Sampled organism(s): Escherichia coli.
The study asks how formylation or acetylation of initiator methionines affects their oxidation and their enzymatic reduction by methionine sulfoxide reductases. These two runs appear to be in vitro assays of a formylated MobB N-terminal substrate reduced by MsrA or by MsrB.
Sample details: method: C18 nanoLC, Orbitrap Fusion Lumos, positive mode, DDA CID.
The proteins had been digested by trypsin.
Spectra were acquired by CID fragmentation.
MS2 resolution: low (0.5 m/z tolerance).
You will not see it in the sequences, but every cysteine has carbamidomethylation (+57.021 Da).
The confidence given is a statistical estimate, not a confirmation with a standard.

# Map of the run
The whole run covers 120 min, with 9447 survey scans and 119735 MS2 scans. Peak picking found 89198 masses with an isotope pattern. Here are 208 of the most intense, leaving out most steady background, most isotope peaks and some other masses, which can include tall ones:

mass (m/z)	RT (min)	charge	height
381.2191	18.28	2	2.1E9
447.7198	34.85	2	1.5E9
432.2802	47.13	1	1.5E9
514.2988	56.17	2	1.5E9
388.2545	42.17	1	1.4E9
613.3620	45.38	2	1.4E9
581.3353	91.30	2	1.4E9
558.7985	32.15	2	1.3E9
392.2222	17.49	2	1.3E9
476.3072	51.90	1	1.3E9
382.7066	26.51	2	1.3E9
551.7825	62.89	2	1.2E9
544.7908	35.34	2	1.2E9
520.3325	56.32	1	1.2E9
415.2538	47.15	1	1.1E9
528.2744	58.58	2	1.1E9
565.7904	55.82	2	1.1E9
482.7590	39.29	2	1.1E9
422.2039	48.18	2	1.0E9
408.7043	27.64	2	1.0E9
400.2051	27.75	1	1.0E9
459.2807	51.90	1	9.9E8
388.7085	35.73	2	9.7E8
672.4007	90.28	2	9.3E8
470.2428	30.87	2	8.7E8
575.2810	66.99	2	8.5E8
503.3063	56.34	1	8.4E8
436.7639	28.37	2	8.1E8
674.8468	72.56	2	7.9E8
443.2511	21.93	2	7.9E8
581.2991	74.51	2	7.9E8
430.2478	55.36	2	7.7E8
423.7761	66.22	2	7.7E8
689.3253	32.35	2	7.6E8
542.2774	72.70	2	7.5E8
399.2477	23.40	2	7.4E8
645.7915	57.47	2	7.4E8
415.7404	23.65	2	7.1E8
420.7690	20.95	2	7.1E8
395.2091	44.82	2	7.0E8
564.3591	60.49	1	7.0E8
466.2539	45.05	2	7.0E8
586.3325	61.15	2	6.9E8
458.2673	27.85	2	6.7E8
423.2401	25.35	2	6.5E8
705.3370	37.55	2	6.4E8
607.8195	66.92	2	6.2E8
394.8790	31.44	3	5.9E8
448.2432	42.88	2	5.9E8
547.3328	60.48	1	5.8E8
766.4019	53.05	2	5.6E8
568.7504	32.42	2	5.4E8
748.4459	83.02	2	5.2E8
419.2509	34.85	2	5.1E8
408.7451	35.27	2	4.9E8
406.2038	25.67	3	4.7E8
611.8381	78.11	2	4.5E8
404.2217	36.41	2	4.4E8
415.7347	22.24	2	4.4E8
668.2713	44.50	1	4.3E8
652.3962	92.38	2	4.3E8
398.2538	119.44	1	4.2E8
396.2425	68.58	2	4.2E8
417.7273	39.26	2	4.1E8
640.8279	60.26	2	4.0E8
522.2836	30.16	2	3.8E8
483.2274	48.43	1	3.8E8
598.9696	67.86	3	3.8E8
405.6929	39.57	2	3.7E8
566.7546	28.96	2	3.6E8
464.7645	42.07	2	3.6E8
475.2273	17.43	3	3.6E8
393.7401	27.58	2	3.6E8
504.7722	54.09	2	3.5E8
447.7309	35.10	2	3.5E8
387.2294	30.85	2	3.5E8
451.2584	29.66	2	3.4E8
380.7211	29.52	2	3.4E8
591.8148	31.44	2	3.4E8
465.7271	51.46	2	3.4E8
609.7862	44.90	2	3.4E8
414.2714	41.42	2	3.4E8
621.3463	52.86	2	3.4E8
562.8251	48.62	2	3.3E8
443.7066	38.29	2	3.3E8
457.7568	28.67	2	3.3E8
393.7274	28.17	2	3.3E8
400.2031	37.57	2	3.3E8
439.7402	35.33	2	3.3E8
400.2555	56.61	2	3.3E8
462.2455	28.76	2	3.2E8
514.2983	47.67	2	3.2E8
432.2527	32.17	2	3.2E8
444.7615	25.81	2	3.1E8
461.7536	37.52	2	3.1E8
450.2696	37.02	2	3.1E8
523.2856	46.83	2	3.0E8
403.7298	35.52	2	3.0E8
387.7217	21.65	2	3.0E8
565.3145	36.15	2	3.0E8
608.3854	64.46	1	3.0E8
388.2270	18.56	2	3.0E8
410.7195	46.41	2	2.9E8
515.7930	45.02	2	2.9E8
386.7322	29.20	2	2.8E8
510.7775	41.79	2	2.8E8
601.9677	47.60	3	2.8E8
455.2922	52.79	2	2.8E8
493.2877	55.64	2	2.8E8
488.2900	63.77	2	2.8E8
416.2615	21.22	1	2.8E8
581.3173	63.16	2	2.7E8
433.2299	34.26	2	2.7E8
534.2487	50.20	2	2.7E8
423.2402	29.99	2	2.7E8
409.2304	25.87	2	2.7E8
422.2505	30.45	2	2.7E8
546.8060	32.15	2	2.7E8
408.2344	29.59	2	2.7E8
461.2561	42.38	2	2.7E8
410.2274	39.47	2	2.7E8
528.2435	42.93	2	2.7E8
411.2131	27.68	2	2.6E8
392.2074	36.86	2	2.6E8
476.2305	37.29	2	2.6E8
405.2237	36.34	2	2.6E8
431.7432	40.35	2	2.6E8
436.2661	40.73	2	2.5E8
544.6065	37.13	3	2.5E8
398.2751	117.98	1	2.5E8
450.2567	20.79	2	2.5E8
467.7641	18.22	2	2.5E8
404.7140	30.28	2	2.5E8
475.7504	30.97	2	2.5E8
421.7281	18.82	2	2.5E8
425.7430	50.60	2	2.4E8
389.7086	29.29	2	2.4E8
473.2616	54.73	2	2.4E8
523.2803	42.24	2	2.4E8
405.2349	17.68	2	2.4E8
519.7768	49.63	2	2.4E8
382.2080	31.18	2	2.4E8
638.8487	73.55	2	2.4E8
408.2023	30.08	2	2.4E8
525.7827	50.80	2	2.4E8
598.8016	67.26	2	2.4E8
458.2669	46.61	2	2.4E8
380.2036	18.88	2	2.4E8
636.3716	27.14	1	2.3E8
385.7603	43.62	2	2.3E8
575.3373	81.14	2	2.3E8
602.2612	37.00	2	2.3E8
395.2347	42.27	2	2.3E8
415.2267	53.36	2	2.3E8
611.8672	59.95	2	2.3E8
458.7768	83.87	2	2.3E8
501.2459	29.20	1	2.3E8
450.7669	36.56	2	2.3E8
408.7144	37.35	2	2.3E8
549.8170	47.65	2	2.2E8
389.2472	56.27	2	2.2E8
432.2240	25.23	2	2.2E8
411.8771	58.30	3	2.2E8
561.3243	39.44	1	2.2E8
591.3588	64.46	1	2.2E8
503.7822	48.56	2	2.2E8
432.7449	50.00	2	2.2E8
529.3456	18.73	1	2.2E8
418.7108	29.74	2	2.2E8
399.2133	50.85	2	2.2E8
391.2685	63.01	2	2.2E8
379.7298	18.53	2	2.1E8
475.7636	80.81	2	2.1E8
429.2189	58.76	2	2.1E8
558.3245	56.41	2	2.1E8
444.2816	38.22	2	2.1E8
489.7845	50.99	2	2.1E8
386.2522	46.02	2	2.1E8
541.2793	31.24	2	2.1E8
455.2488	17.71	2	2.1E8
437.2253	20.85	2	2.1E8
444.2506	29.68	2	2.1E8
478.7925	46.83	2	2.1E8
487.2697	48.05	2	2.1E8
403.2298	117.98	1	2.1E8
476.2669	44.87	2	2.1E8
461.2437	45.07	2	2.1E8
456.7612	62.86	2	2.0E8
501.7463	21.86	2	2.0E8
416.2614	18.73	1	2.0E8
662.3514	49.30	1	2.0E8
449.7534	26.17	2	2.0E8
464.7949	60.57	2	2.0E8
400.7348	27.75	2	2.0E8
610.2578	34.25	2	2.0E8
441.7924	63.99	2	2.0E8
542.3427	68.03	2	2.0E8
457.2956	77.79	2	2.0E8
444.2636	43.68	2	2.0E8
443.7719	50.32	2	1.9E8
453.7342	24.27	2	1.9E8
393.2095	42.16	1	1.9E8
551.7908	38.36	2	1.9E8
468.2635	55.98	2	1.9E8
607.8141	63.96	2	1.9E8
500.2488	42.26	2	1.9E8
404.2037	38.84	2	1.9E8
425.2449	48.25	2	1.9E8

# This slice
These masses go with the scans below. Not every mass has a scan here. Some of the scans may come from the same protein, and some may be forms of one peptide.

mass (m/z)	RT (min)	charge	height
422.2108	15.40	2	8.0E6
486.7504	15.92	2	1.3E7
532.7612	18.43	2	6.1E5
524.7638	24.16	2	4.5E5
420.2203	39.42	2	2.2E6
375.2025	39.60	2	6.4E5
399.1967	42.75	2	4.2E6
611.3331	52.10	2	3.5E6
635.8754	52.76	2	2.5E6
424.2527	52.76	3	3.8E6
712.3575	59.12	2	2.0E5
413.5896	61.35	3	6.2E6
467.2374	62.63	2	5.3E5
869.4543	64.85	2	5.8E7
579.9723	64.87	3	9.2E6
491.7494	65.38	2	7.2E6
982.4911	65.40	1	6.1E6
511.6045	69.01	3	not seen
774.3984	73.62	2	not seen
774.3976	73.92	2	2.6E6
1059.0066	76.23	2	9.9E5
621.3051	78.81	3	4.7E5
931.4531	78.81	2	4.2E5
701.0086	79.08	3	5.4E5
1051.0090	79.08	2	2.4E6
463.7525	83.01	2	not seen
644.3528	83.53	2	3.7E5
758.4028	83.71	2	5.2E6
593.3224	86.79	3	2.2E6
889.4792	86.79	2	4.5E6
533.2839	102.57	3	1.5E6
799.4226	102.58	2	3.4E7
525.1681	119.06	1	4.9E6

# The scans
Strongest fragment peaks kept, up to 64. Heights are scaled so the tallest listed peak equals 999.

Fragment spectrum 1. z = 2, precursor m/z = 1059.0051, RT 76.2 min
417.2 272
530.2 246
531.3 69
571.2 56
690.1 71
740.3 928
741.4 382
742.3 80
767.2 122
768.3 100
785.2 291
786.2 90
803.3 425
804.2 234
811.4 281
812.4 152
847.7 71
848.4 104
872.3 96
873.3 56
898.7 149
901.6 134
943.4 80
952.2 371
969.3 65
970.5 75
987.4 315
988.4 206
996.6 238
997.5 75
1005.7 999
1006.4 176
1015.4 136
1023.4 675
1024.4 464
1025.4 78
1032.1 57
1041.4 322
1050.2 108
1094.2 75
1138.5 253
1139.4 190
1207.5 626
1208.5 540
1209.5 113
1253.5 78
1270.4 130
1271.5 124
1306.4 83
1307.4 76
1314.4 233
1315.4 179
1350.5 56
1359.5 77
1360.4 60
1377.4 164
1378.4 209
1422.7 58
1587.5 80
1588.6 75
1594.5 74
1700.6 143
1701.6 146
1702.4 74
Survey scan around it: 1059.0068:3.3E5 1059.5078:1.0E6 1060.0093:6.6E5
Peak assignments: none
Peptide: unassigned

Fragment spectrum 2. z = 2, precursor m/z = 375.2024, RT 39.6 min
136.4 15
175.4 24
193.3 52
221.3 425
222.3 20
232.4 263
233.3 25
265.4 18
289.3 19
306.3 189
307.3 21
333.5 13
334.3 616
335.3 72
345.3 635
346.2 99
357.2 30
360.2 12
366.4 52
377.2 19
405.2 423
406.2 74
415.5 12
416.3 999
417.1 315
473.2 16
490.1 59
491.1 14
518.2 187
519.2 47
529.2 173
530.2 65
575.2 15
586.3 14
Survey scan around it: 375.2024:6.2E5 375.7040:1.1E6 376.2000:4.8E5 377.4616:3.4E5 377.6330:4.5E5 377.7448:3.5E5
Peak assignments:
| m/z | ion |
|---|---|
| 416.3 | y4 |
| 345.3 | y3 |
| 334.3 | b3 |
| 221.3 | b2 |
| 405.2 | b4 |
| 417.1 | y4 iso1 |
| 232.4 | y2 |
| 306.3 | a3 |
| 518.2 | b5 |
| 529.2 | y5 |
| 406.2 | b4 iso1 |
| 530.2 | y5 iso1 |
| 366.4 | prec-H2O(2+) |
| 519.2 | b5 iso1 |
| 175.4 | y1 |
Peptide: M[Dioxidation]GLALGR
Probability: 90%

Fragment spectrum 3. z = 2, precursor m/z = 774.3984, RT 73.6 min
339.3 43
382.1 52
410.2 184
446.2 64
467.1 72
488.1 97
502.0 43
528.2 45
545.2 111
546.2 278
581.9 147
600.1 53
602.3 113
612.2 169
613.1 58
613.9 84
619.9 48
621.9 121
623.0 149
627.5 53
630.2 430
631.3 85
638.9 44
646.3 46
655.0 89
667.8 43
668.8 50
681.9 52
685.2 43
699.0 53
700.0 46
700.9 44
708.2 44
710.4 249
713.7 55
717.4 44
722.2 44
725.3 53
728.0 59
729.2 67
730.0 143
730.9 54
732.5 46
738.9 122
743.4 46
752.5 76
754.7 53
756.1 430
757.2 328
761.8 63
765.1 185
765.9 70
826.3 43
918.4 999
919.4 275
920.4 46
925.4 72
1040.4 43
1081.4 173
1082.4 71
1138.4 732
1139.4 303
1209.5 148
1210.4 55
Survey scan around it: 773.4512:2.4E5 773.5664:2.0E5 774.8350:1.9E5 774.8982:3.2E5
Peak assignments:
| m/z | ion |
|---|---|
| 918.4 | y8 |
| 1138.4 | y10 |
| 630.2 | b7 |
| 1139.4 | y10 iso1 |
| 919.4 | y8 iso1 |
| 710.4 | y13(2+) |
| 765.1 | prec-H2O(2+) |
| 410.2 | b5 |
| 1081.4 | y9 |
| 612.2 | b7-H2O |
| 1209.5 | y11 |
| 738.9 | y14(2+) |
| 631.3 | b7 iso1 |
| 925.4 | b10 |
| 467.1 | b6 |
| 1082.4 | y9 iso1 |
| 613.1 | b7-H2O iso1 |
| 1210.4 | y11 iso1 |
| 382.1 | a5 |
| 722.2 | y6 |
| 1040.4 | b11 |
| 826.3 | b9 |
Peptide: AGPLAGYPVVDM[Dioxidation]GIR
Probability: 85%

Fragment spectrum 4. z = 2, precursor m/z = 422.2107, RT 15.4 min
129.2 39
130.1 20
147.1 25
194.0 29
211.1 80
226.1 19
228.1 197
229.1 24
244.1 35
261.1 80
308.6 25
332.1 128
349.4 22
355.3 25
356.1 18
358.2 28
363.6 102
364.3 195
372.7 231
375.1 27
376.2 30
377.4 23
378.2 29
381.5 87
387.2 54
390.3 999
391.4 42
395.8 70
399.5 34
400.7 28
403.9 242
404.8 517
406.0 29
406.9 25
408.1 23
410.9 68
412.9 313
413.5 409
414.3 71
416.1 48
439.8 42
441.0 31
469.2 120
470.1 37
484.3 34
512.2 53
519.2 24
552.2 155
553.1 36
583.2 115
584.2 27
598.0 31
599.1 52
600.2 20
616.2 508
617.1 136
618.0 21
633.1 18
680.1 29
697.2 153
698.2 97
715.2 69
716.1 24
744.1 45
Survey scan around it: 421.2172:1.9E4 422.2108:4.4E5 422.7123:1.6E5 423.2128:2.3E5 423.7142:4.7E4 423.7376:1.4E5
Peak assignments:
| m/z | ion |
|---|---|
| 616.2 | y5 |
| 413.5 | prec-H2O(2+) |
| 372.7 | y6(2+) |
| 228.1 | b2 |
| 697.2 | b6 |
| 617.1 | y5 iso1 |
| 332.1 | y3 |
| 469.2 | y4 |
| 583.2 | b5 |
| 261.1 | y2 |
| 211.1 | b2-NH3 |
| 512.2 | b4 |
| 470.1 | y4 iso1 |
| 244.1 | y2-NH3 |
| 680.1 | b6-NH3 |
| 358.2 | b3-NH3 |
| 584.2 | b5 iso1 |
| 375.1 | b3 |
| 147.1 | y1 |
| 308.6 | y5(2+) |
Peptide: VQM[Oxidation]HANK
Probability: 99%

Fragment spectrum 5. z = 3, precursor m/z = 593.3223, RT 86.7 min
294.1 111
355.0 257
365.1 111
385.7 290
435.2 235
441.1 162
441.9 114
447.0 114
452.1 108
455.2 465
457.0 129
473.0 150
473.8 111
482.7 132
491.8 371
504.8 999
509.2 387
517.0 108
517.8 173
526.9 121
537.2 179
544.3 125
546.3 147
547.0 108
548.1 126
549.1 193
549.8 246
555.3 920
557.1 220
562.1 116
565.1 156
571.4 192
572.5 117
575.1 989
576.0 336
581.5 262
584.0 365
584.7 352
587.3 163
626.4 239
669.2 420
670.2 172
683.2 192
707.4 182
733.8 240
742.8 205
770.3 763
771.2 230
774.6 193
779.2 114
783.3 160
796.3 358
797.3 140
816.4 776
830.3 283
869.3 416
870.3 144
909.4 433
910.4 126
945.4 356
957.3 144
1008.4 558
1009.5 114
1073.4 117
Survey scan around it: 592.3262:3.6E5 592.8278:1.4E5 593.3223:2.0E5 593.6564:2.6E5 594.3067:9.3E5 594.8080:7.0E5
Peak assignments:
| m/z | ion |
|---|---|
| 504.8 | b9(2+) |
| 555.3 | b10(2+) |
| 816.4 | b15(2+) |
| 770.3 | y7 |
| 1008.4 | b9 |
| 455.2 | b8(2+) |
| 909.4 | b8 |
| 669.2 | y6 |
| 869.3 | y8 |
| 509.2 | y5 |
| 491.8 | y9(2+) |
| 796.3 | b7 |
| 385.7 | y7(2+) |
| 733.8 | b14-H2O(2+) |
| 626.4 | b11-H2O(2+) |
| 435.2 | y8(2+) or y4-NH3 |
| 771.2 | y7 iso1 |
| 742.8 | b14(2+) |
| 683.2 | b6 |
| 707.4 | b13(2+) |
| 670.2 | y6 iso1 |
| 587.3 | prec-H2O(3+) |
| 441.1 | b4 |
| 783.3 | y14(2+) |
| 546.3 | b10-H2O(2+) |
| 870.3 | y8 iso1 |
| 797.3 | b7 iso1 |
| 910.4 | b8 iso1 |
| 1009.5 | b9 iso1 |
| 365.1 | y3 |
| 294.1 | y2 |
| 452.1 | y4 |
Peptide: VLNNEIILVTCGSAFK
Probability: 99%

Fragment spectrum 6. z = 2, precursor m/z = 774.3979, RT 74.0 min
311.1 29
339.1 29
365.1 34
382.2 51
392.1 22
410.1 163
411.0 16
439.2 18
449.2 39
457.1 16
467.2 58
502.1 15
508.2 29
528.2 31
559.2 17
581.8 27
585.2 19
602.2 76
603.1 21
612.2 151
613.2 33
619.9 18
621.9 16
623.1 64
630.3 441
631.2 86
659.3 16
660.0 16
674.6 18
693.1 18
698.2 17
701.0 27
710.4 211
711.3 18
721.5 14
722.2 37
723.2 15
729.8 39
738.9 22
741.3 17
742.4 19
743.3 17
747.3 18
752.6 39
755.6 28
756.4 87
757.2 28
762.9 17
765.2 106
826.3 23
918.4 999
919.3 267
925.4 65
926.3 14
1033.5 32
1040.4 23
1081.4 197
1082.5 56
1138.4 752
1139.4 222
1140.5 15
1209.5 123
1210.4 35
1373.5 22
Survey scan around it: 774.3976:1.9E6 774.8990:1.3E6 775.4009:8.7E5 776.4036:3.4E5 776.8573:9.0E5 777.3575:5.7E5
The same precursor as scan 3 and at about the same time. Shared peaks include scan 3's b11, y6, y8, y9, y10, y11, y13(2+) and y14(2+).
Peak assignments:
| m/z | ion |
|---|---|
| 918.4 | y8 |
| 1138.4 | y10 |
| 630.3 | b7 |
| 919.3 | y8 iso1 |
| 1139.4 | y10 iso1 |
| 710.4 | y13(2+) |
| 1081.4 | y9 |
| 410.1 | b5 |
| 612.2 | b7-H2O |
| 1209.5 | y11 |
| 765.2 | prec-H2O(2+) |
| 631.2 | b7 iso1 |
| 602.2 | a7 |
| 925.4 | b10 |
| 623.1 | y5 |
| 467.2 | b6 |
| 1082.5 | y9 iso1 |
| 382.2 | a5 |
| 449.2 | b6-H2O |
| 729.8 | y14-H2O(2+) |
| 722.2 | y6 |
| 1210.4 | y11 iso1 |
| 613.2 | b7-H2O iso1 |
| 508.2 | y4 |
| 311.1 | a4 |
| 339.1 | b4 |
| 826.3 | b9 |
| 1040.4 | b11 |
| 738.9 | y14(2+) |
| 1373.5 | b14 |
| 392.1 | b5-H2O |
| 411.0 | b5 iso1 |
| 723.2 | y6 iso1 |
| 926.3 | b10 iso1 |
Peptide: AGPLAGYPVVDM[Dioxidation]GIR
Probability: 90%

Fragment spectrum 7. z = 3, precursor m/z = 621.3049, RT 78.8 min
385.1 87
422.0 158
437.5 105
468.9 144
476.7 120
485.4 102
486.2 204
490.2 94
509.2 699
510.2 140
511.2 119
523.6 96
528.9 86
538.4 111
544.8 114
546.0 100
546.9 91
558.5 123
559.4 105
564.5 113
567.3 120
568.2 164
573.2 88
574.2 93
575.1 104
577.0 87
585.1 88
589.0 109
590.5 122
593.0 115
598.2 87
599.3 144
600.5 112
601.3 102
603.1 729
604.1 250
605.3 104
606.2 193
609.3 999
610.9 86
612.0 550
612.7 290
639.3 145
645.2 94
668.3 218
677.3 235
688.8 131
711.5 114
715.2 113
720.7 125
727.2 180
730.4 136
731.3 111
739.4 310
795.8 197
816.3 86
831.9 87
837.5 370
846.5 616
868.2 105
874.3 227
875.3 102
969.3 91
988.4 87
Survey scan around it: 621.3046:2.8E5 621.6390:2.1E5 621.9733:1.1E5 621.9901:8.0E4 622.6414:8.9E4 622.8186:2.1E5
Peak assignments:
| m/z | ion |
|---|---|
| 509.2 | y5 |
| 846.5 | y16(2+) |
| 837.5 | y16-H2O(2+) |
| 739.4 | y14(2+) |
| 677.3 | b13(2+) |
| 874.3 | y7 |
| 486.2 | b5 |
| 795.8 | y15(2+) |
| 727.2 | y6 |
| 422.0 | y4 |
| 510.2 | y5 iso1 |
| 688.8 | y13(2+) |
| 715.2 | b8 |
| 875.3 | y7 iso1 |
| 523.6 | y9(2+) |
| 645.2 | y12(2+) |
| 574.2 | y10(2+) |
| 573.2 | b6 |
| 385.1 | b4 |
| 988.4 | b11 |
| 816.3 | b9 |
Peptide: GITITSAATTAFW[Dioxidation]SGM[Oxidation]AK
Probability: 90%

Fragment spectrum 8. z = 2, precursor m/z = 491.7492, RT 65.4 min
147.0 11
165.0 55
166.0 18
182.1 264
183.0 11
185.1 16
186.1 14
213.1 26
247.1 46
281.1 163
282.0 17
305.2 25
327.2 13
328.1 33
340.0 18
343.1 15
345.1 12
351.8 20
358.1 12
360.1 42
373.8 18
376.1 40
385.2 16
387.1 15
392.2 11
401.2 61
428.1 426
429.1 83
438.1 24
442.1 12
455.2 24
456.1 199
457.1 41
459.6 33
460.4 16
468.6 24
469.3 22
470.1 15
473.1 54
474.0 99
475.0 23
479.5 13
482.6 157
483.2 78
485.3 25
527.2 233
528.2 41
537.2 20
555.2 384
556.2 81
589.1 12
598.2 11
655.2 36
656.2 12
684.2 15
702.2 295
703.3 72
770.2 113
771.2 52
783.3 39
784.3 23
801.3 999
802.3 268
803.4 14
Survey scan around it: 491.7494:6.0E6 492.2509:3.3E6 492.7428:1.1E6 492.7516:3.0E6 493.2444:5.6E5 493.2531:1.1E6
Peak assignments:
| m/z | ion |
|---|---|
| 801.3 | b8 |
| 428.1 | y3 |
| 555.2 | b6 |
| 702.2 | b7 |
| 802.3 | b8 iso1 |
| 182.1 | y1 |
| 527.2 | y4 |
| 456.1 | b5 |
| 281.1 | y2 |
| 482.6 | prec-H2O(2+) |
| 770.2 | y7 |
| 429.1 | y3 iso1 |
| 556.2 | b6 iso1 |
| 703.3 | b7 iso1 |
| 771.2 | y7 iso1 |
| 528.2 | y4 iso1 |
| 457.1 | b5 iso1 |
| 783.3 | b8-H2O |
| 655.2 | y6 |
| 328.1 | b3 |
| 213.1 | b2 |
| 438.1 | b5-H2O |
| 784.3 | b8-H2O iso1 |
| 537.2 | b6-H2O |
| 656.2 | y6 iso1 |
Peptide: VLDGAVM[Oxidation]VY
Probability: 99%

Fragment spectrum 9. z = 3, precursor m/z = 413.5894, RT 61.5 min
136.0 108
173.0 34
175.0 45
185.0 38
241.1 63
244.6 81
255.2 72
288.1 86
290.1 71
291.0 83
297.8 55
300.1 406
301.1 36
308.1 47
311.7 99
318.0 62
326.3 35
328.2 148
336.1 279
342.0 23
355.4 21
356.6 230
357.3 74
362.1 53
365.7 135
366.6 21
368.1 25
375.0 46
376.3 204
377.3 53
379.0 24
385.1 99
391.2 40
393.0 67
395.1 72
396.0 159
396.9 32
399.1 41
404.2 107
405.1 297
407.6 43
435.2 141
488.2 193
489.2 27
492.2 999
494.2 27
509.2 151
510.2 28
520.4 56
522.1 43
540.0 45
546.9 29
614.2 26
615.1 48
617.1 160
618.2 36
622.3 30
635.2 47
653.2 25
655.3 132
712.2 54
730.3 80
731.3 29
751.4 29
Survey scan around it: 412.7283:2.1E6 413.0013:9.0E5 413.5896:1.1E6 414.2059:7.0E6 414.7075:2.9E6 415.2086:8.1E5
Peak assignments:
| m/z | ion |
|---|---|
| 300.1 | y5-H2O(2+) |
| 356.6 | y6-H2O(2+) |
| 376.3 | b7(2+) |
| 488.2 | y4 |
| 617.1 | y5 |
| 396.0 | b4 |
| 509.2 | b5 |
| 365.7 | y6(2+) |
| 311.7 | b6(2+) |
| 244.6 | y4(2+) |
| 730.3 | y6 |
| 255.2 | b5(2+) |
| 520.4 | y9(2+) |
| 391.2 | y3 |
| 618.2 | y5 iso1 |
| 396.9 | b4 iso1 |
| 622.3 | b6 |
| 751.4 | b7 |
| 546.9 | b10(2+) |
| 731.3 | y6 iso1 |
| 510.2 | b5 iso1 |
| 489.2 | y4 iso1 |
Peptide: AKPVLLEPIMK
Probability: 99%

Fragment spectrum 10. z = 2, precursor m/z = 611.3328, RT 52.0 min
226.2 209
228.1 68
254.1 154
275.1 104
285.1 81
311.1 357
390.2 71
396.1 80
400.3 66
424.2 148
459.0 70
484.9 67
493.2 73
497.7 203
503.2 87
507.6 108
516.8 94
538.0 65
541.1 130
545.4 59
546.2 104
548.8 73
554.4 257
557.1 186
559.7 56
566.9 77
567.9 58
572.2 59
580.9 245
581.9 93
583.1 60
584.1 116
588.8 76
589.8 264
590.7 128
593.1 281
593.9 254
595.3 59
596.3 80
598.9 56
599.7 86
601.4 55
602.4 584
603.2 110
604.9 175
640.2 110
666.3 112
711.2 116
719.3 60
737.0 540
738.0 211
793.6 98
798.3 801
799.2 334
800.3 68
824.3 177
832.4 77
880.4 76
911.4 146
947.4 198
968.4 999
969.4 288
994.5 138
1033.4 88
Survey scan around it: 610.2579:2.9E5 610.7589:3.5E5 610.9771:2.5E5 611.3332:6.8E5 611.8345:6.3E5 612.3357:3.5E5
Peak assignments:
| m/z | ion |
|---|---|
| 968.4 | y10 |
| 798.3 | y8 |
| 602.4 | prec-H2O(2+) |
| 311.1 | b3 |
| 799.2 | y8 iso1 |
| 969.4 | y10 iso1 |
| 226.2 | a2 |
| 947.4 | b9 |
| 254.1 | b2 |
| 424.2 | b4 |
| 911.4 | y9 |
| 711.2 | y7 |
| 640.2 | y6 |
| 275.1 | y3 |
| 503.2 | y5 |
| 396.1 | a4 |
| 832.4 | b8 |
| 493.2 | b5-H2O |
| 390.2 | y4 |
| 484.9 | y10(2+) |
| 719.3 | b7 |
Peptide: [Delta:H(2)C(2)]-NIGISAHIDAGK
Probability: 75%

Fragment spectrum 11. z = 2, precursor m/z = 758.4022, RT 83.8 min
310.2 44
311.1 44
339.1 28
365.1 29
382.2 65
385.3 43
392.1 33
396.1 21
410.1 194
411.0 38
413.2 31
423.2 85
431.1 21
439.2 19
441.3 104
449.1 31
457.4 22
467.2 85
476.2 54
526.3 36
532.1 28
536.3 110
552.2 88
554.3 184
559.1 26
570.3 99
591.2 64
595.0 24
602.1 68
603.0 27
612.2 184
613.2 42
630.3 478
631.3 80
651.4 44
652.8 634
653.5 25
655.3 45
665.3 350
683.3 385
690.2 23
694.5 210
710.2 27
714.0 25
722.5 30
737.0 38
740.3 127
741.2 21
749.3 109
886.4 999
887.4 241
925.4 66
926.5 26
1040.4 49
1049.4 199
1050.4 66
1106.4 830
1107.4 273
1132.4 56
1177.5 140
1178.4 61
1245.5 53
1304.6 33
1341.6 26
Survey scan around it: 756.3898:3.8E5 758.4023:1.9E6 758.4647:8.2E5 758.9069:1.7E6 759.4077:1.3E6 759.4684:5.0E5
Against scan 6, this peptide measures about 31.99 Da lighter. Shared peaks include scan 6's b4, b5, b6, b7, b10 and b11. Shifted by that mass: that scan's b14 to 1341.6, y4 to 476.2, y5 to 591.2, y6 to 690.2, y8 to 886.4.
Peak assignments:
| m/z | ion |
|---|---|
| 886.4 | y8 |
| 1106.4 | y10 |
| 630.3 | b7 |
| 1107.4 | y10 iso1 |
| 887.4 | y8 iso1 |
| 694.5 | y13(2+) |
| 1049.4 | y9 |
| 410.1 | b5 |
| 612.2 | b7-H2O |
| 554.3 | y10(2+) |
| 1177.5 | y11 |
| 749.3 | prec-H2O(2+) |
| 467.2 | b6 |
| 631.3 | b7 iso1 |
| 1050.4 | y9 iso1 |
| 925.4 | b10 |
| 382.2 | a5 |
| 591.2 | y5 |
| 1178.4 | y11 iso1 |
| 476.2 | y4 |
| 1040.4 | b11 |
| 613.2 | b7-H2O iso1 |
| 411.0 | b5 iso1 |
| 392.1 | b5-H2O |
| 449.1 | b6-H2O |
| 339.1 | b4 |
| 1341.6 | b14 |
| 926.5 | b10 iso1 |
| 690.2 | y6 |
| 439.2 | a6 |
Peptide: AGPLAGYPVVDMGIR
Probability: 99%

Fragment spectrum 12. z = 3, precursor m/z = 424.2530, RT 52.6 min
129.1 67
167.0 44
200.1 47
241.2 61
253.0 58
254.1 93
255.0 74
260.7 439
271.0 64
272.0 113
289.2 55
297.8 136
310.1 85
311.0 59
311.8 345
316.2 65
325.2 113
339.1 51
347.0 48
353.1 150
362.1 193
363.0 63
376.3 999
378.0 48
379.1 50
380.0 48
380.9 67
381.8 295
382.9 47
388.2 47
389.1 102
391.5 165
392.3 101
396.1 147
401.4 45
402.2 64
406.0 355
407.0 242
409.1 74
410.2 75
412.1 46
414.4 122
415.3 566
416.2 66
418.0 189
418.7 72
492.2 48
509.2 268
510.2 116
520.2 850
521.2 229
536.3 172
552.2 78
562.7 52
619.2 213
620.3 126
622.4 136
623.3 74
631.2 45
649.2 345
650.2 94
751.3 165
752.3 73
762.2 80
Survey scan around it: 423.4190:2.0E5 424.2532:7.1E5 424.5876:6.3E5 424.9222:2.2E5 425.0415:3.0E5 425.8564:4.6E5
Relative to scan 9, this peptide measures about 31.99 Da heavier. Recurring here: scan 9's b4, b5, b6, b6(2+), b7 and b7(2+). Shifted by that mass, divided by the ion's charge: that scan's b10(2+) to 562.7, y4 to 520.2, y4(2+) to 260.7, y5 to 649.2, y6 to 762.2.
Peak assignments:
| m/z | ion |
|---|---|
| 376.3 | b7(2+) |
| 520.2 | y4 |
| 260.7 | y4(2+) |
| 649.2 | y5 |
| 311.8 | b6(2+) |
| 381.8 | y6(2+) |
| 509.2 | b5 |
| 521.2 | y4 iso1 |
| 536.3 | y9(2+) |
| 751.3 | b7 |
| 396.1 | b4 |
| 622.4 | b6 |
| 510.2 | b5 iso1 |
| 325.2 | y5(2+) |
| 389.1 | y3-H2O |
| 650.2 | y5 iso1 |
| 762.2 | y6 |
| 623.3 | b6 iso1 |
| 752.3 | b7 iso1 |
| 562.7 | b10(2+) |
| 379.1 | b4-NH3 |
| 492.2 | b5-NH3 |
| 200.1 | b2 |
| 631.2 | y5-H2O |
Peptide: AKPVLLEP[Oxidation]IM[Oxidation]K
Probability: 90%

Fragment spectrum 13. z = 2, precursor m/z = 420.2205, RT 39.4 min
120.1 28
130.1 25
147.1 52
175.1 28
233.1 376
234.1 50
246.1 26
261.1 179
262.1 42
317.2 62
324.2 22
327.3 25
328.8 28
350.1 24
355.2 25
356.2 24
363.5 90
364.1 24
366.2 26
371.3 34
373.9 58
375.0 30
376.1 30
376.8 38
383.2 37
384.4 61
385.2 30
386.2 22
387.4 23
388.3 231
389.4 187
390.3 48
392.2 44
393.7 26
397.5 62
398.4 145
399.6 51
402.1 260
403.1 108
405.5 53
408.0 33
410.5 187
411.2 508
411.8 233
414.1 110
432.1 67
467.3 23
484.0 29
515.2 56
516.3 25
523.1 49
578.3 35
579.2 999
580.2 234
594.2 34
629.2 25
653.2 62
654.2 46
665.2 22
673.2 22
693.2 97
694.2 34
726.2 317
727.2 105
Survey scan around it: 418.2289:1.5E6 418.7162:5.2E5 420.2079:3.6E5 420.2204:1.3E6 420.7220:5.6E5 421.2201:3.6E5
Peak assignments:
| m/z | ion |
|---|---|
| 579.2 | y5 |
| 411.2 | prec-H2O(2+) |
| 233.1 | a2 |
| 726.2 | y6 |
| 580.2 | y5 iso1 |
| 261.1 | b2 |
| 414.1 | y4-H2O |
| 727.2 | y6 iso1 |
| 693.2 | b6 |
| 363.5 | y6(2+) |
| 432.1 | y4 |
| 317.2 | y3 |
| 147.1 | y1 |
| 523.1 | b4 |
| 694.2 | b6 iso1 |
| 594.2 | b5 |
| 120.1 | immonium F |
| 246.1 | y2 |
Peptide: LFM[Oxidation]DAVK
Probability: 99%

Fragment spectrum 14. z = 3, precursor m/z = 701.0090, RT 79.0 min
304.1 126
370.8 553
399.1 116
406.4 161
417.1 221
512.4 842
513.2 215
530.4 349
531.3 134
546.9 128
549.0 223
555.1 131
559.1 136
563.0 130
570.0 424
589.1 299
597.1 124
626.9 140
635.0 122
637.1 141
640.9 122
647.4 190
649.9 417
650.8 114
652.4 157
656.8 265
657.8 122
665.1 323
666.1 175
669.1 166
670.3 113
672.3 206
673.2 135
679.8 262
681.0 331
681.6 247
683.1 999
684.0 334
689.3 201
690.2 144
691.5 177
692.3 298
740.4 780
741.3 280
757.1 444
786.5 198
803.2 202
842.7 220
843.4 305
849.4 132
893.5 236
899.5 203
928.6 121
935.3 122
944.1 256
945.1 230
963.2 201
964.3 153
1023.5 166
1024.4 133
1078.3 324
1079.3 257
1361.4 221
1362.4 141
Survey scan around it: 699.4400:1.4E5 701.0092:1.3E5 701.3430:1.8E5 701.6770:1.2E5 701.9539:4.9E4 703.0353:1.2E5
Peak assignments:
| m/z | ion |
|---|---|
| 512.4 | y9(2+) |
| 740.4 | y6 |
| 370.8 | y6(2+) |
| 757.1 | y13(2+) |
| 570.0 | y10(2+) |
| 649.9 | y11(2+) |
| 530.4 | y4 |
| 681.0 | b13(2+) |
| 1078.3 | b10 |
| 589.1 | b6 |
| 741.3 | y6 iso1 |
| 1079.3 | b10 iso1 |
| 944.1 | y17(2+) |
| 893.5 | y16(2+) |
| 417.1 | y3 or b4 |
| 1361.4 | b13 |
| 842.7 | y15(2+) or b16(2+) |
| 672.3 | b13-H2O(2+) or b7-H2O |
| 899.5 | b17(2+) |
| 803.2 | b8 |
| 786.5 | b15(2+) |
| 1023.5 | y9 |
| 1362.4 | b13 iso1 |
| 531.3 | y4 iso1 |
| 1024.4 | y9 iso1 |
| 304.1 | y2 |
| 640.9 | y11-H2O(2+) |
| 399.1 | b4-H2O or y3-H2O |
Peptide: DVTTGDTLCDPDAPIILER
Probability: 99%

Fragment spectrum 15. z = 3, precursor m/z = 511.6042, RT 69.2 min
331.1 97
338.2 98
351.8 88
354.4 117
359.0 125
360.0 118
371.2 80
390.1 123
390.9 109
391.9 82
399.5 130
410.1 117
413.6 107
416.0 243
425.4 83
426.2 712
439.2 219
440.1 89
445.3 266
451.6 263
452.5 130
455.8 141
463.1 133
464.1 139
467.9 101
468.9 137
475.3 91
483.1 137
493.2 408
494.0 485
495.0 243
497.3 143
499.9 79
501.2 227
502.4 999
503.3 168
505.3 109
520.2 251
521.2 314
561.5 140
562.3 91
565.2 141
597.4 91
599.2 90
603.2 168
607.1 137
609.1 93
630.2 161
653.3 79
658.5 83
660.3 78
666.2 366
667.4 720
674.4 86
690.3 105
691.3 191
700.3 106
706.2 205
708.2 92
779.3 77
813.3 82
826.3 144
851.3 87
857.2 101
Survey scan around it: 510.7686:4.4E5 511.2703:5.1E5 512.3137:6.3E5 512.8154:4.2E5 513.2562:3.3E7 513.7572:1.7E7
Peak assignments:
| m/z | ion |
|---|---|
| 521.2 | b11(2+) |
| 451.6 | y8(2+) |
| 706.2 | y6 |
| 630.2 | b7 |
| 826.3 | b9 |
| 607.1 | y5 |
| 410.1 | b5 |
| 413.6 | b9(2+) |
| 597.4 | y11(2+) |
Peptide: AGPLAGYPVVDM[Oxidation]GIR picked at isotope +1
Probability: 35%

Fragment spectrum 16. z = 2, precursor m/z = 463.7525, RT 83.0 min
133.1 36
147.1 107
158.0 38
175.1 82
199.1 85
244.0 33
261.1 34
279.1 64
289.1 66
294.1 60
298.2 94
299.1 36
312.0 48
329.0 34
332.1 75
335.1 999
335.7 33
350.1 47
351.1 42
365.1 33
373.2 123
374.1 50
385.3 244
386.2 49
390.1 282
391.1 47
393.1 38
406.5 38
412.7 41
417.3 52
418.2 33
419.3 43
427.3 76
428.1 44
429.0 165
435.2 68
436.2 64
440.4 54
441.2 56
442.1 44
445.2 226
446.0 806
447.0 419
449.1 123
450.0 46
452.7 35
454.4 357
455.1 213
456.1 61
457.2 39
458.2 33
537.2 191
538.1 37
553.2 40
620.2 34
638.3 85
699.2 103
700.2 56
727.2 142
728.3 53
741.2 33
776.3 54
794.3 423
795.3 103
Peak assignments:
| m/z | ion |
|---|---|
| 794.3 | b7 |
| 454.4 | prec-H2O(2+) |
| 390.1 | y4 |
| 537.2 | b4 |
| 373.2 | y4-NH3 |
| 199.1 | a2 |
| 638.3 | b5 |
| 289.1 | y3 |
| 776.3 | b7-H2O |
| 391.1 | y4 iso1 |
| 553.2 | y5 |
| 538.1 | b4 iso1 |
| 133.1 | y1 |
| 620.2 | b5-H2O |
Peptide: ILFYTGVN
Probability: 95%

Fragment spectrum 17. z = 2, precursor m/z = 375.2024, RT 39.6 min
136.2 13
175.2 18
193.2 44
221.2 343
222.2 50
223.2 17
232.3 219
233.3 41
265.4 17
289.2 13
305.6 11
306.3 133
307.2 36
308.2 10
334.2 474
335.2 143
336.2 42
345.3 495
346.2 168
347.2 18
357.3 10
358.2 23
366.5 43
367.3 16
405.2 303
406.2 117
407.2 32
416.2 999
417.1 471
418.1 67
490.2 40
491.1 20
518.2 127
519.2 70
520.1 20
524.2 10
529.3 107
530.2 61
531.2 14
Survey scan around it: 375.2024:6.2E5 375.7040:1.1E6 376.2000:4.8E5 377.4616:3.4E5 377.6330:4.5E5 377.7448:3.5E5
Same precursor as scan 2 and at about the same time. Recurring here: that scan's b2, b3, b4, b5, y2, y3, y4 and y5.
Peak assignments:
| m/z | ion |
|---|---|
| 416.2 | y4 |
| 345.3 | y3 |
| 334.2 | b3 |
| 221.2 | b2 |
| 405.2 | b4 |
| 232.3 | y2 |
| 306.3 | a3 |
| 518.2 | b5 |
| 406.2 | b4 iso1 |
| 529.3 | y5 |
| 193.2 | a2 |
Peptide: M[Dioxidation]GLALGR
Probability: 90%

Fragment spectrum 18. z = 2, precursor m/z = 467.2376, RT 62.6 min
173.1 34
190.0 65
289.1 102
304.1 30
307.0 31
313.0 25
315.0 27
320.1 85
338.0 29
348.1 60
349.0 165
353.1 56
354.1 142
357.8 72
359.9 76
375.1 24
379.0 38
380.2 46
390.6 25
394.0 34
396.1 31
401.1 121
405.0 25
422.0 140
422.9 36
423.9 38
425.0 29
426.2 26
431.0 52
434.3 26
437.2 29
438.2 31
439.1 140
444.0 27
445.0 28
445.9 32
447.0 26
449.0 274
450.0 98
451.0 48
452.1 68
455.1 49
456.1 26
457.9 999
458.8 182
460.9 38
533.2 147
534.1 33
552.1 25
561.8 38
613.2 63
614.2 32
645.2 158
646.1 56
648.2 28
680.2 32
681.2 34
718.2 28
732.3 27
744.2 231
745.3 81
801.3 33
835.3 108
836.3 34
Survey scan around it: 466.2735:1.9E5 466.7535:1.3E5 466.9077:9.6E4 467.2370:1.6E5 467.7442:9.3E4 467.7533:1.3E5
Peak assignments:
| m/z | ion |
|---|---|
| 457.9 | prec-H2O(2+) |
| 744.2 | b7 |
| 645.2 | b6 |
| 533.2 | y5 |
| 401.1 | b4 |
| 289.1 | y3 |
| 745.3 | b7 iso1 |
| 190.0 | y2 |
| 646.1 | b6 iso1 |
| 534.1 | y5 iso1 |
| 801.3 | b8 |
| 648.2 | y6 |
Peptide: IATDPFVGN
Probability: 95%

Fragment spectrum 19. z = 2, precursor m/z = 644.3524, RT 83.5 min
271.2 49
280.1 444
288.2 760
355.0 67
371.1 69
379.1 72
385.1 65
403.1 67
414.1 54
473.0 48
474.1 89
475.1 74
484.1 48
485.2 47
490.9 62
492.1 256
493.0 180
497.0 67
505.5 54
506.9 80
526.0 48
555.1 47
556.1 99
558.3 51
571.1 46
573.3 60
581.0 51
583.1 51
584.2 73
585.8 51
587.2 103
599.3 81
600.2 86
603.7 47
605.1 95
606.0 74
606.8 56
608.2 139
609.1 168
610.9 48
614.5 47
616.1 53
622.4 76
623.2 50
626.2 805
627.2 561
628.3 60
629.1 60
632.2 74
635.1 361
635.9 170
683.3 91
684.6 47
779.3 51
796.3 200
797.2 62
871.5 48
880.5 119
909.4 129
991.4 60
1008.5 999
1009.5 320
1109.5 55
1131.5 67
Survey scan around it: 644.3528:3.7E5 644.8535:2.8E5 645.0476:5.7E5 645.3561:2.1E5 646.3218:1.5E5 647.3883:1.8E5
Compared with scan 5, the neutral mass is about 490.25 Da lighter. Recurring here: that scan's b6, b7, b8 and b9. Shifted by that mass: scan 5's y7 to 280.1 (y2 here), y8 to 379.1 (y3 here).
Peak assignments:
| m/z | ion |
|---|---|
| 1008.5 | b9 |
| 280.1 | y2 |
| 635.1 | prec-H2O(2+) |
| 1009.5 | b9 iso1 |
| 492.1 | y4 |
| 796.3 | b7 |
| 909.4 | b8 |
| 587.2 | y5-H2O |
| 605.1 | y5 |
| 683.3 | b6 |
| 474.1 | y4-H2O |
| 379.1 | y3 |
| 797.2 | b7 iso1 |
| 991.4 | b9-NH3 |
| 1109.5 | b10 |
| 779.3 | b7-NH3 |
Peptide: VLNNEIILVTC
Probability: 99%

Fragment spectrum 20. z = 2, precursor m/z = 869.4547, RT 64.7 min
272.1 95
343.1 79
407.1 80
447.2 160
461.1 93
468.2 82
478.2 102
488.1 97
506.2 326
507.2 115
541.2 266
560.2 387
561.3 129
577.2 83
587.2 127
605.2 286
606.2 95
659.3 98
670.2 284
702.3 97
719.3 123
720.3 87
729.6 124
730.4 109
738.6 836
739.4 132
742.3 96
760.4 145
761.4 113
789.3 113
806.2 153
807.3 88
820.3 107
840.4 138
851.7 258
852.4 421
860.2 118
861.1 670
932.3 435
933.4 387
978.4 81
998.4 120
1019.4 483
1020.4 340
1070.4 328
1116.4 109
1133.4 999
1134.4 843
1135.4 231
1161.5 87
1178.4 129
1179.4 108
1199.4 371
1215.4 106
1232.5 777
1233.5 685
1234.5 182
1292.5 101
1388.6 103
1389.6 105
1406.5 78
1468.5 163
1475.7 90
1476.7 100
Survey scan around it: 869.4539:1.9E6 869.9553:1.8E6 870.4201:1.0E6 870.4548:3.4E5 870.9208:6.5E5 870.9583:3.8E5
Peak assignments:
| m/z | ion |
|---|---|
| 1133.4 | y11 |
| 1134.4 | y11 iso1 |
| 738.6 | y15(2+) |
| 1232.5 | y12 |
| 1233.5 | y12 iso1 |
| 1019.4 | y10 |
| 932.3 | y9 |
| 560.2 | y5 |
| 1020.4 | y10 iso1 |
| 506.2 | b5 |
| 605.2 | b6 |
| 447.2 | y4 |
| 806.2 | b8 |
| 760.4 | y7 |
| 1178.4 | b12 |
| 561.3 | y5 iso1 |
| 587.2 | b6-H2O |
| 719.3 | b7 |
| 860.2 | prec-H2O(2+) |
| 507.2 | b5 iso1 |
| 789.3 | b8-NH3 |
| 1116.4 | y11-NH3 |
| 1179.4 | b12 iso1 |
| 1388.6 | y14 or b14-NH3 |
| 478.2 | a5 |
| 1476.7 | y15 iso1 |
| 659.3 | y6 |
| 488.1 | b5-H2O |
| 702.3 | b7-NH3 |
| 742.3 | y7-H2O |
| 606.2 | b6 iso1 |
| 1475.7 | y15 |
| 807.3 | b8 iso1 |
| 1161.5 | b12-NH3 |
| 577.2 | a6 |
| 978.4 | b10 |
| 407.1 | b4 |
Peptide: VYSGVVNSGDTVLNSVK
Probability: 99%

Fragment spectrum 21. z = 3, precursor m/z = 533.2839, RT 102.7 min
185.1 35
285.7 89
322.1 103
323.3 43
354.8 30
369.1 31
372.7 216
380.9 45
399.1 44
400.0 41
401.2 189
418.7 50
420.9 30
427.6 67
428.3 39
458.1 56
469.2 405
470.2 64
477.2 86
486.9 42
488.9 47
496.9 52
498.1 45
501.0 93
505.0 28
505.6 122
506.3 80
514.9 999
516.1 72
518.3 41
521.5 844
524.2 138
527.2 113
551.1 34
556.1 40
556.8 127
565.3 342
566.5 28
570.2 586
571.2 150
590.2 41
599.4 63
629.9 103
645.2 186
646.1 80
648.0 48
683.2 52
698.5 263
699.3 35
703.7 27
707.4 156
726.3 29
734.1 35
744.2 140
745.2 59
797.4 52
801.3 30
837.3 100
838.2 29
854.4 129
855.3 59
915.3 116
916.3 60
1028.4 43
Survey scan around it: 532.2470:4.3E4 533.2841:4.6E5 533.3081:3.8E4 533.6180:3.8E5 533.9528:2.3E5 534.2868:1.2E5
Against scan 18, the neutral mass is about 664.37 Da heavier. Shared peaks include that scan's b6, b7 and b8. Shifted by that mass: scan 18's y2 to 854.4 (y7 here).
Peak assignments:
| m/z | ion |
|---|---|
| 514.9 | b10(2+) |
| 570.2 | y4 |
| 469.2 | y3 |
| 565.3 | b11(2+) |
| 698.5 | y12-H2O(2+) |
| 372.7 | b7(2+) |
| 401.2 | b4 or b8(2+) |
| 645.2 | b6 |
| 707.4 | y12(2+) |
| 571.2 | y4 iso1 |
| 744.2 | b7 |
| 854.4 | y7 |
| 505.6 | b10-H2O(2+) |
| 915.3 | b9 |
| 527.2 | prec-H2O(3+) |
| 322.1 | y2 |
| 629.9 | b12-H2O(2+) |
| 285.7 | y4(2+) |
| 477.2 | y8(2+) |
| 646.1 | b6 iso1 |
| 427.6 | y7(2+) |
| 599.4 | y10(2+) |
| 916.3 | b9 iso1 |
| 855.3 | y7 iso1 |
| 745.2 | b7 iso1 |
| 683.2 | y5 |
| 797.4 | y6 |
| 399.1 | y6(2+) |
| 1028.4 | b10 |
| 185.1 | b2 |
| 801.3 | b8 |
| 726.3 | b7-H2O |
Peptide: IATDPFVGNLTFFR
Probability: 99%

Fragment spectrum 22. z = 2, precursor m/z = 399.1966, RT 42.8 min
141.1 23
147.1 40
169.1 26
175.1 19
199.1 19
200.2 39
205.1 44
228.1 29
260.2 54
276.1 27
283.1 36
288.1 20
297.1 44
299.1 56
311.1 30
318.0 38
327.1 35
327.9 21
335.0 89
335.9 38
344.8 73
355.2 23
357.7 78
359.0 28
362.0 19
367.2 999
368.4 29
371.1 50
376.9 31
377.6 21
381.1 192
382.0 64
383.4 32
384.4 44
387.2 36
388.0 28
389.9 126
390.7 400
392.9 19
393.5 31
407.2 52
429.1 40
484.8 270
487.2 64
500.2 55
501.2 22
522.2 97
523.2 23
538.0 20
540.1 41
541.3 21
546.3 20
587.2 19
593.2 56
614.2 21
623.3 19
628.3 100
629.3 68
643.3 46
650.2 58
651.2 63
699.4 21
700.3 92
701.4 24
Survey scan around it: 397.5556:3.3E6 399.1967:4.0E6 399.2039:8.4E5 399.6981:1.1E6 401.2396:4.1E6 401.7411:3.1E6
Peak assignments:
| m/z | ion |
|---|---|
| 389.9 | prec-H2O(2+) |
| 522.2 | y4 |
| 651.2 | b6 |
| 650.2 | y6 |
| 593.2 | y5 |
| 260.2 | y2 |
| 407.2 | y3 |
| 205.1 | b2 |
| 147.1 | y1 |
| 276.1 | b3 |
| 523.2 | y4 iso1 |
| 538.0 | b5 |
Peptide: M[Oxidation]GAN[Deamidated]FLK
Probability: 99%

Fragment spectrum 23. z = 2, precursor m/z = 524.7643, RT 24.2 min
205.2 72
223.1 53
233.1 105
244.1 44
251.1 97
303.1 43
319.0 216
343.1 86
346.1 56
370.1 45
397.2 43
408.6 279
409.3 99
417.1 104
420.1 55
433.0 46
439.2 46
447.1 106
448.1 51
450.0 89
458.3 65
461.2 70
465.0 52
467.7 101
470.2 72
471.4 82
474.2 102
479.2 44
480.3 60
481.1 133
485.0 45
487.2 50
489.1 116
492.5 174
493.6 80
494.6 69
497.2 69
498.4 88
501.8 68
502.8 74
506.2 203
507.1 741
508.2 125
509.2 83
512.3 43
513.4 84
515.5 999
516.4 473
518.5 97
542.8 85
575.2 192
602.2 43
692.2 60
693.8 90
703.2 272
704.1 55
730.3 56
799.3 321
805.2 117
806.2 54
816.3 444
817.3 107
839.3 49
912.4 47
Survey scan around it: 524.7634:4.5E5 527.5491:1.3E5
Peak assignments:
| m/z | ion |
|---|---|
| 515.5 | prec-H2O(2+) |
| 816.3 | y7 |
| 799.3 | y7-NH3 |
| 408.6 | y7(2+) |
| 703.2 | y6 |
| 319.0 | y3 |
| 575.2 | y5 |
| 817.3 | y7 iso1 |
| 447.1 | y4 |
| 233.1 | b2 |
| 474.2 | b4 or y8(2+) |
| 730.3 | b6 |
| 346.1 | b3 |
| 704.1 | y6 iso1 |
| 244.1 | y2-H2O |
| 602.2 | b5 |
Peptide: TMLQQQGSR
Probability: 99%

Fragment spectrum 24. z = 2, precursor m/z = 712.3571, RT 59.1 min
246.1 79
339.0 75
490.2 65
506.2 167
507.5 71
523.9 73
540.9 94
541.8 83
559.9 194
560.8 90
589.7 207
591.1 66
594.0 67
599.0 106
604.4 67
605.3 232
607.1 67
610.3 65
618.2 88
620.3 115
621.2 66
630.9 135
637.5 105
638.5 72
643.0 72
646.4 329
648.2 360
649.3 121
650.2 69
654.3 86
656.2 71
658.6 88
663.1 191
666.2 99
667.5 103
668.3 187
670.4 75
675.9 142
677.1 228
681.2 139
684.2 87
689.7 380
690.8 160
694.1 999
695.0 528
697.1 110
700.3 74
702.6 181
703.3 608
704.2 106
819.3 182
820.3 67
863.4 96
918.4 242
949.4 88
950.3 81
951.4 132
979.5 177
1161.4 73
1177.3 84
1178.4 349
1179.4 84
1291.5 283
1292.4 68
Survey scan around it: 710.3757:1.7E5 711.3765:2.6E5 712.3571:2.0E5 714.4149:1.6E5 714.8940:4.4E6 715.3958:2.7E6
Relative to scan 20, this peptide measures about 314.20 Da lighter. The peaks in common include scan 20's b5, b6 and b12. Moved by the same mass: scan 20's y5 to 246.1 (y2 here), y9 to 618.2 (y6 here), y11 to 819.3 (y8 here), y12 to 918.4 (y9 here).
Peak assignments:
| m/z | ion |
|---|---|
| 703.3 | prec-H2O(2+) |
| 1178.4 | b12 |
| 1291.5 | b13 |
| 918.4 | y9 |
| 605.3 | b6 |
| 819.3 | y8 |
| 506.2 | b5 |
| 863.4 | b9 |
| 618.2 | y6 |
| 1179.4 | b12 iso1 |
| 246.1 | y2 |
| 1292.4 | b13 iso1 |
| 820.3 | y8 iso1 |
Peptide: VYSGVVNSGDTVLN
Probability: 99%

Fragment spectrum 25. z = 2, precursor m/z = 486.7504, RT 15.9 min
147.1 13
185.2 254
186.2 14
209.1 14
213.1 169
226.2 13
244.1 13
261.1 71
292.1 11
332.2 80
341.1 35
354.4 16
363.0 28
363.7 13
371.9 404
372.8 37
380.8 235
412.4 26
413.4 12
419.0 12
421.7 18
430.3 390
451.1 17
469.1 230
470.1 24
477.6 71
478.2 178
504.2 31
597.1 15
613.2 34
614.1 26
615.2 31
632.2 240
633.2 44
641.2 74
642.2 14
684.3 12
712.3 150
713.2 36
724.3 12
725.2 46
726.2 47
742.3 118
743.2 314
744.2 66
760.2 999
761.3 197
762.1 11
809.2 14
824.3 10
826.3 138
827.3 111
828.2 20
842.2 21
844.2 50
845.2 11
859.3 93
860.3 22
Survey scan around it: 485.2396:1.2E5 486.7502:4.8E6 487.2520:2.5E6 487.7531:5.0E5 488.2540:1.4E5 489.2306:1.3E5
Relative to scan 4, the neutral mass is about 129.08 Da heavier. Shared peaks include that scan's y1, y2, y3 and y4. Shifted by that mass: that scan's b3 to 504.2 (b4 here), b4 to 641.2 (b5 here), b5 to 712.3 (b6 here), b6 to 826.3 (b7 here).
Peak assignments:
| m/z | ion |
|---|---|
| 760.2 | y6 |
| 430.3 | y7(2+) |
| 743.2 | y6-NH3 |
| 185.2 | a2 |
| 632.2 | y5 |
| 380.8 | y6(2+) |
| 469.1 | y4 |
| 761.3 | y6 iso1 |
| 213.1 | b2 |
| 712.3 | b6 |
| 826.3 | b7 |
| 742.3 | y6-H2O |
| 859.3 | y7 |
| 332.2 | y3 |
| 641.2 | b5 |
| 477.6 | prec-H2O(2+) |
| 261.1 | y2 |
| 744.2 | y6-NH3 iso1 |
| 633.2 | y5 iso1 |
| 713.2 | b6 iso1 |
| 341.1 | b3 |
| 613.2 | a5 |
| 504.2 | b4 |
| 615.2 | y5-NH3 |
| 470.1 | y4 iso1 |
| 860.3 | y7 iso1 |
| 842.2 | y7-NH3 |
| 642.2 | b5 iso1 |
| 147.1 | y1 |
Peptide: IVQM[Dioxidation]HANK
Probability: 90%

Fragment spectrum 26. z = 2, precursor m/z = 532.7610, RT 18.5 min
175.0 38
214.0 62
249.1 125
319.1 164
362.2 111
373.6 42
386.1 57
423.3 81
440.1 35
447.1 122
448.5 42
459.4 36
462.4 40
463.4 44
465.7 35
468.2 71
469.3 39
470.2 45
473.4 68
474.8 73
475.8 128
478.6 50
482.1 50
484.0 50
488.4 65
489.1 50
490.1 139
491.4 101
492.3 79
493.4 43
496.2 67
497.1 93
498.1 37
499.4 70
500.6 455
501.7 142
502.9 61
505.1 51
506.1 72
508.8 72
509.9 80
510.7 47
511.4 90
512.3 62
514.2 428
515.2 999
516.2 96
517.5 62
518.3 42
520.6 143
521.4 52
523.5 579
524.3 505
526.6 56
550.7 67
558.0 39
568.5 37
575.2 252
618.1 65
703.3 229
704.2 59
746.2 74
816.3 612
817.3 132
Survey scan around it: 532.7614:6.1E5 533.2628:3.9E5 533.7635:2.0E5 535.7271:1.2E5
Against scan 23, this peptide measures about 15.99 Da heavier. Recurring here: that scan's y3, y4, y5, y6 and y7. Moved by the same mass: that scan's b2 to 249.1, b3 to 362.2, b6 to 746.2.
Peak assignments:
| m/z | ion |
|---|---|
| 816.3 | y7 |
| 523.5 | prec-H2O(2+) |
| 575.2 | y5 |
| 703.3 | y6 |
| 319.1 | y3 |
| 490.1 | b4 |
| 817.3 | y7 iso1 |
| 249.1 | b2 |
| 447.1 | y4 |
| 362.2 | b3 |
| 746.2 | b6 |
| 704.2 | y6 iso1 |
| 175.0 | y1 |
Peptide: TM[Oxidation]LQQQGSR
Probability: 99%

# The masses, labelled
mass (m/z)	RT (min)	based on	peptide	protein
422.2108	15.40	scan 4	VQM[Oxidation]HANK	fusA
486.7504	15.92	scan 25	IVQM[Dioxidation]HANK	fusA
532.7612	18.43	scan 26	TM[Oxidation]LQQQGSR	dxr
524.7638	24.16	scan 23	TMLQQQGSR	dxr
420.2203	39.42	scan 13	LFM[Oxidation]DAVK	dxr
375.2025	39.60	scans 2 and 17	M[Dioxidation]GLALGR	fusA
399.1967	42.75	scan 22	M[Oxidation]GAN[Deamidated]FLK	fusA
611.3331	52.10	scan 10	[Delta:H(2)C(2)]-NIGISAHIDAGK (uncertain)	fusA, if the peptide is right
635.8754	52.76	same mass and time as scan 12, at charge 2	AKPVLLEP[Oxidation]IM[Oxidation]K	fusA
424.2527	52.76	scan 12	AKPVLLEP[Oxidation]IM[Oxidation]K	fusA
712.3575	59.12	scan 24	VYSGVVNSGDTVLN	fusA
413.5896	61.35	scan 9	AKPVLLEPIMK	fusA
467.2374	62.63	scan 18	IATDPFVGN	fusA
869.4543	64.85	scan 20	VYSGVVNSGDTVLNSVK	fusA
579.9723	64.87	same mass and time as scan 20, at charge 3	VYSGVVNSGDTVLNSVK	fusA
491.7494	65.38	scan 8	VLDGAVM[Oxidation]VY	fusA
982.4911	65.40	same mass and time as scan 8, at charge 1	VLDGAVM[Oxidation]VY	fusA
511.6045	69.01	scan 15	AGPLAGYPVVDM[Oxidation]GIR picked at isotope +1 (only a guess)	fusA, if the peptide is right
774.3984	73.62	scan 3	AGPLAGYPVVDM[Dioxidation]GIR	fusA
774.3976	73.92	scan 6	AGPLAGYPVVDM[Dioxidation]GIR	fusA
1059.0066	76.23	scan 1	unknown	-
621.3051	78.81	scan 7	GITITSAATTAFW[Dioxidation]SGM[Oxidation]AK	fusA
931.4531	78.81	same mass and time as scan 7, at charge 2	GITITSAATTAFW[Dioxidation]SGM[Oxidation]AK	fusA
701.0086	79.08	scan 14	DVTTGDTLCDPDAPIILER	fusA
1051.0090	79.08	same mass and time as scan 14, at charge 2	DVTTGDTLCDPDAPIILER	fusA
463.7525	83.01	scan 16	ILFYTGVN	fusA
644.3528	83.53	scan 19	VLNNEIILVTC	fusA
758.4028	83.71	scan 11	AGPLAGYPVVDMGIR	fusA
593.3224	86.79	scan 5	VLNNEIILVTCGSAFK	fusA
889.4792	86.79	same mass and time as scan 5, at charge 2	VLNNEIILVTCGSAFK	fusA
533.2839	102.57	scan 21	IATDPFVGNLTFFR	fusA
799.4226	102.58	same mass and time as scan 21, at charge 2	IATDPFVGNLTFFR	fusA
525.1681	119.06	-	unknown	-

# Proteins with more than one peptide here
- Scans 2, 3, 4, 5, 6, 7, 8, 9, 11, 12, 14, 16, 17, 18, 19, 20, 21, 22, 24 and 25: 16 peptides of Elongation factor G (fusA, P0A6N0). These scans cover residues 30-37, 60-77, 105-113, 147-153, 256-271, 324-354, 363-370, 390-408, 431-437, 563-577 and 608-618 of its 704 residues. Scans 10 and 15 may belong here too.
- Scans 13, 23 and 26: 2 peptides of 1-deoxy-D-xylulose 5-phosphate reductoisomerase (dxr, Q8X8Y1). These scans cover residues 67-75 and 134-140 of its 398 residues.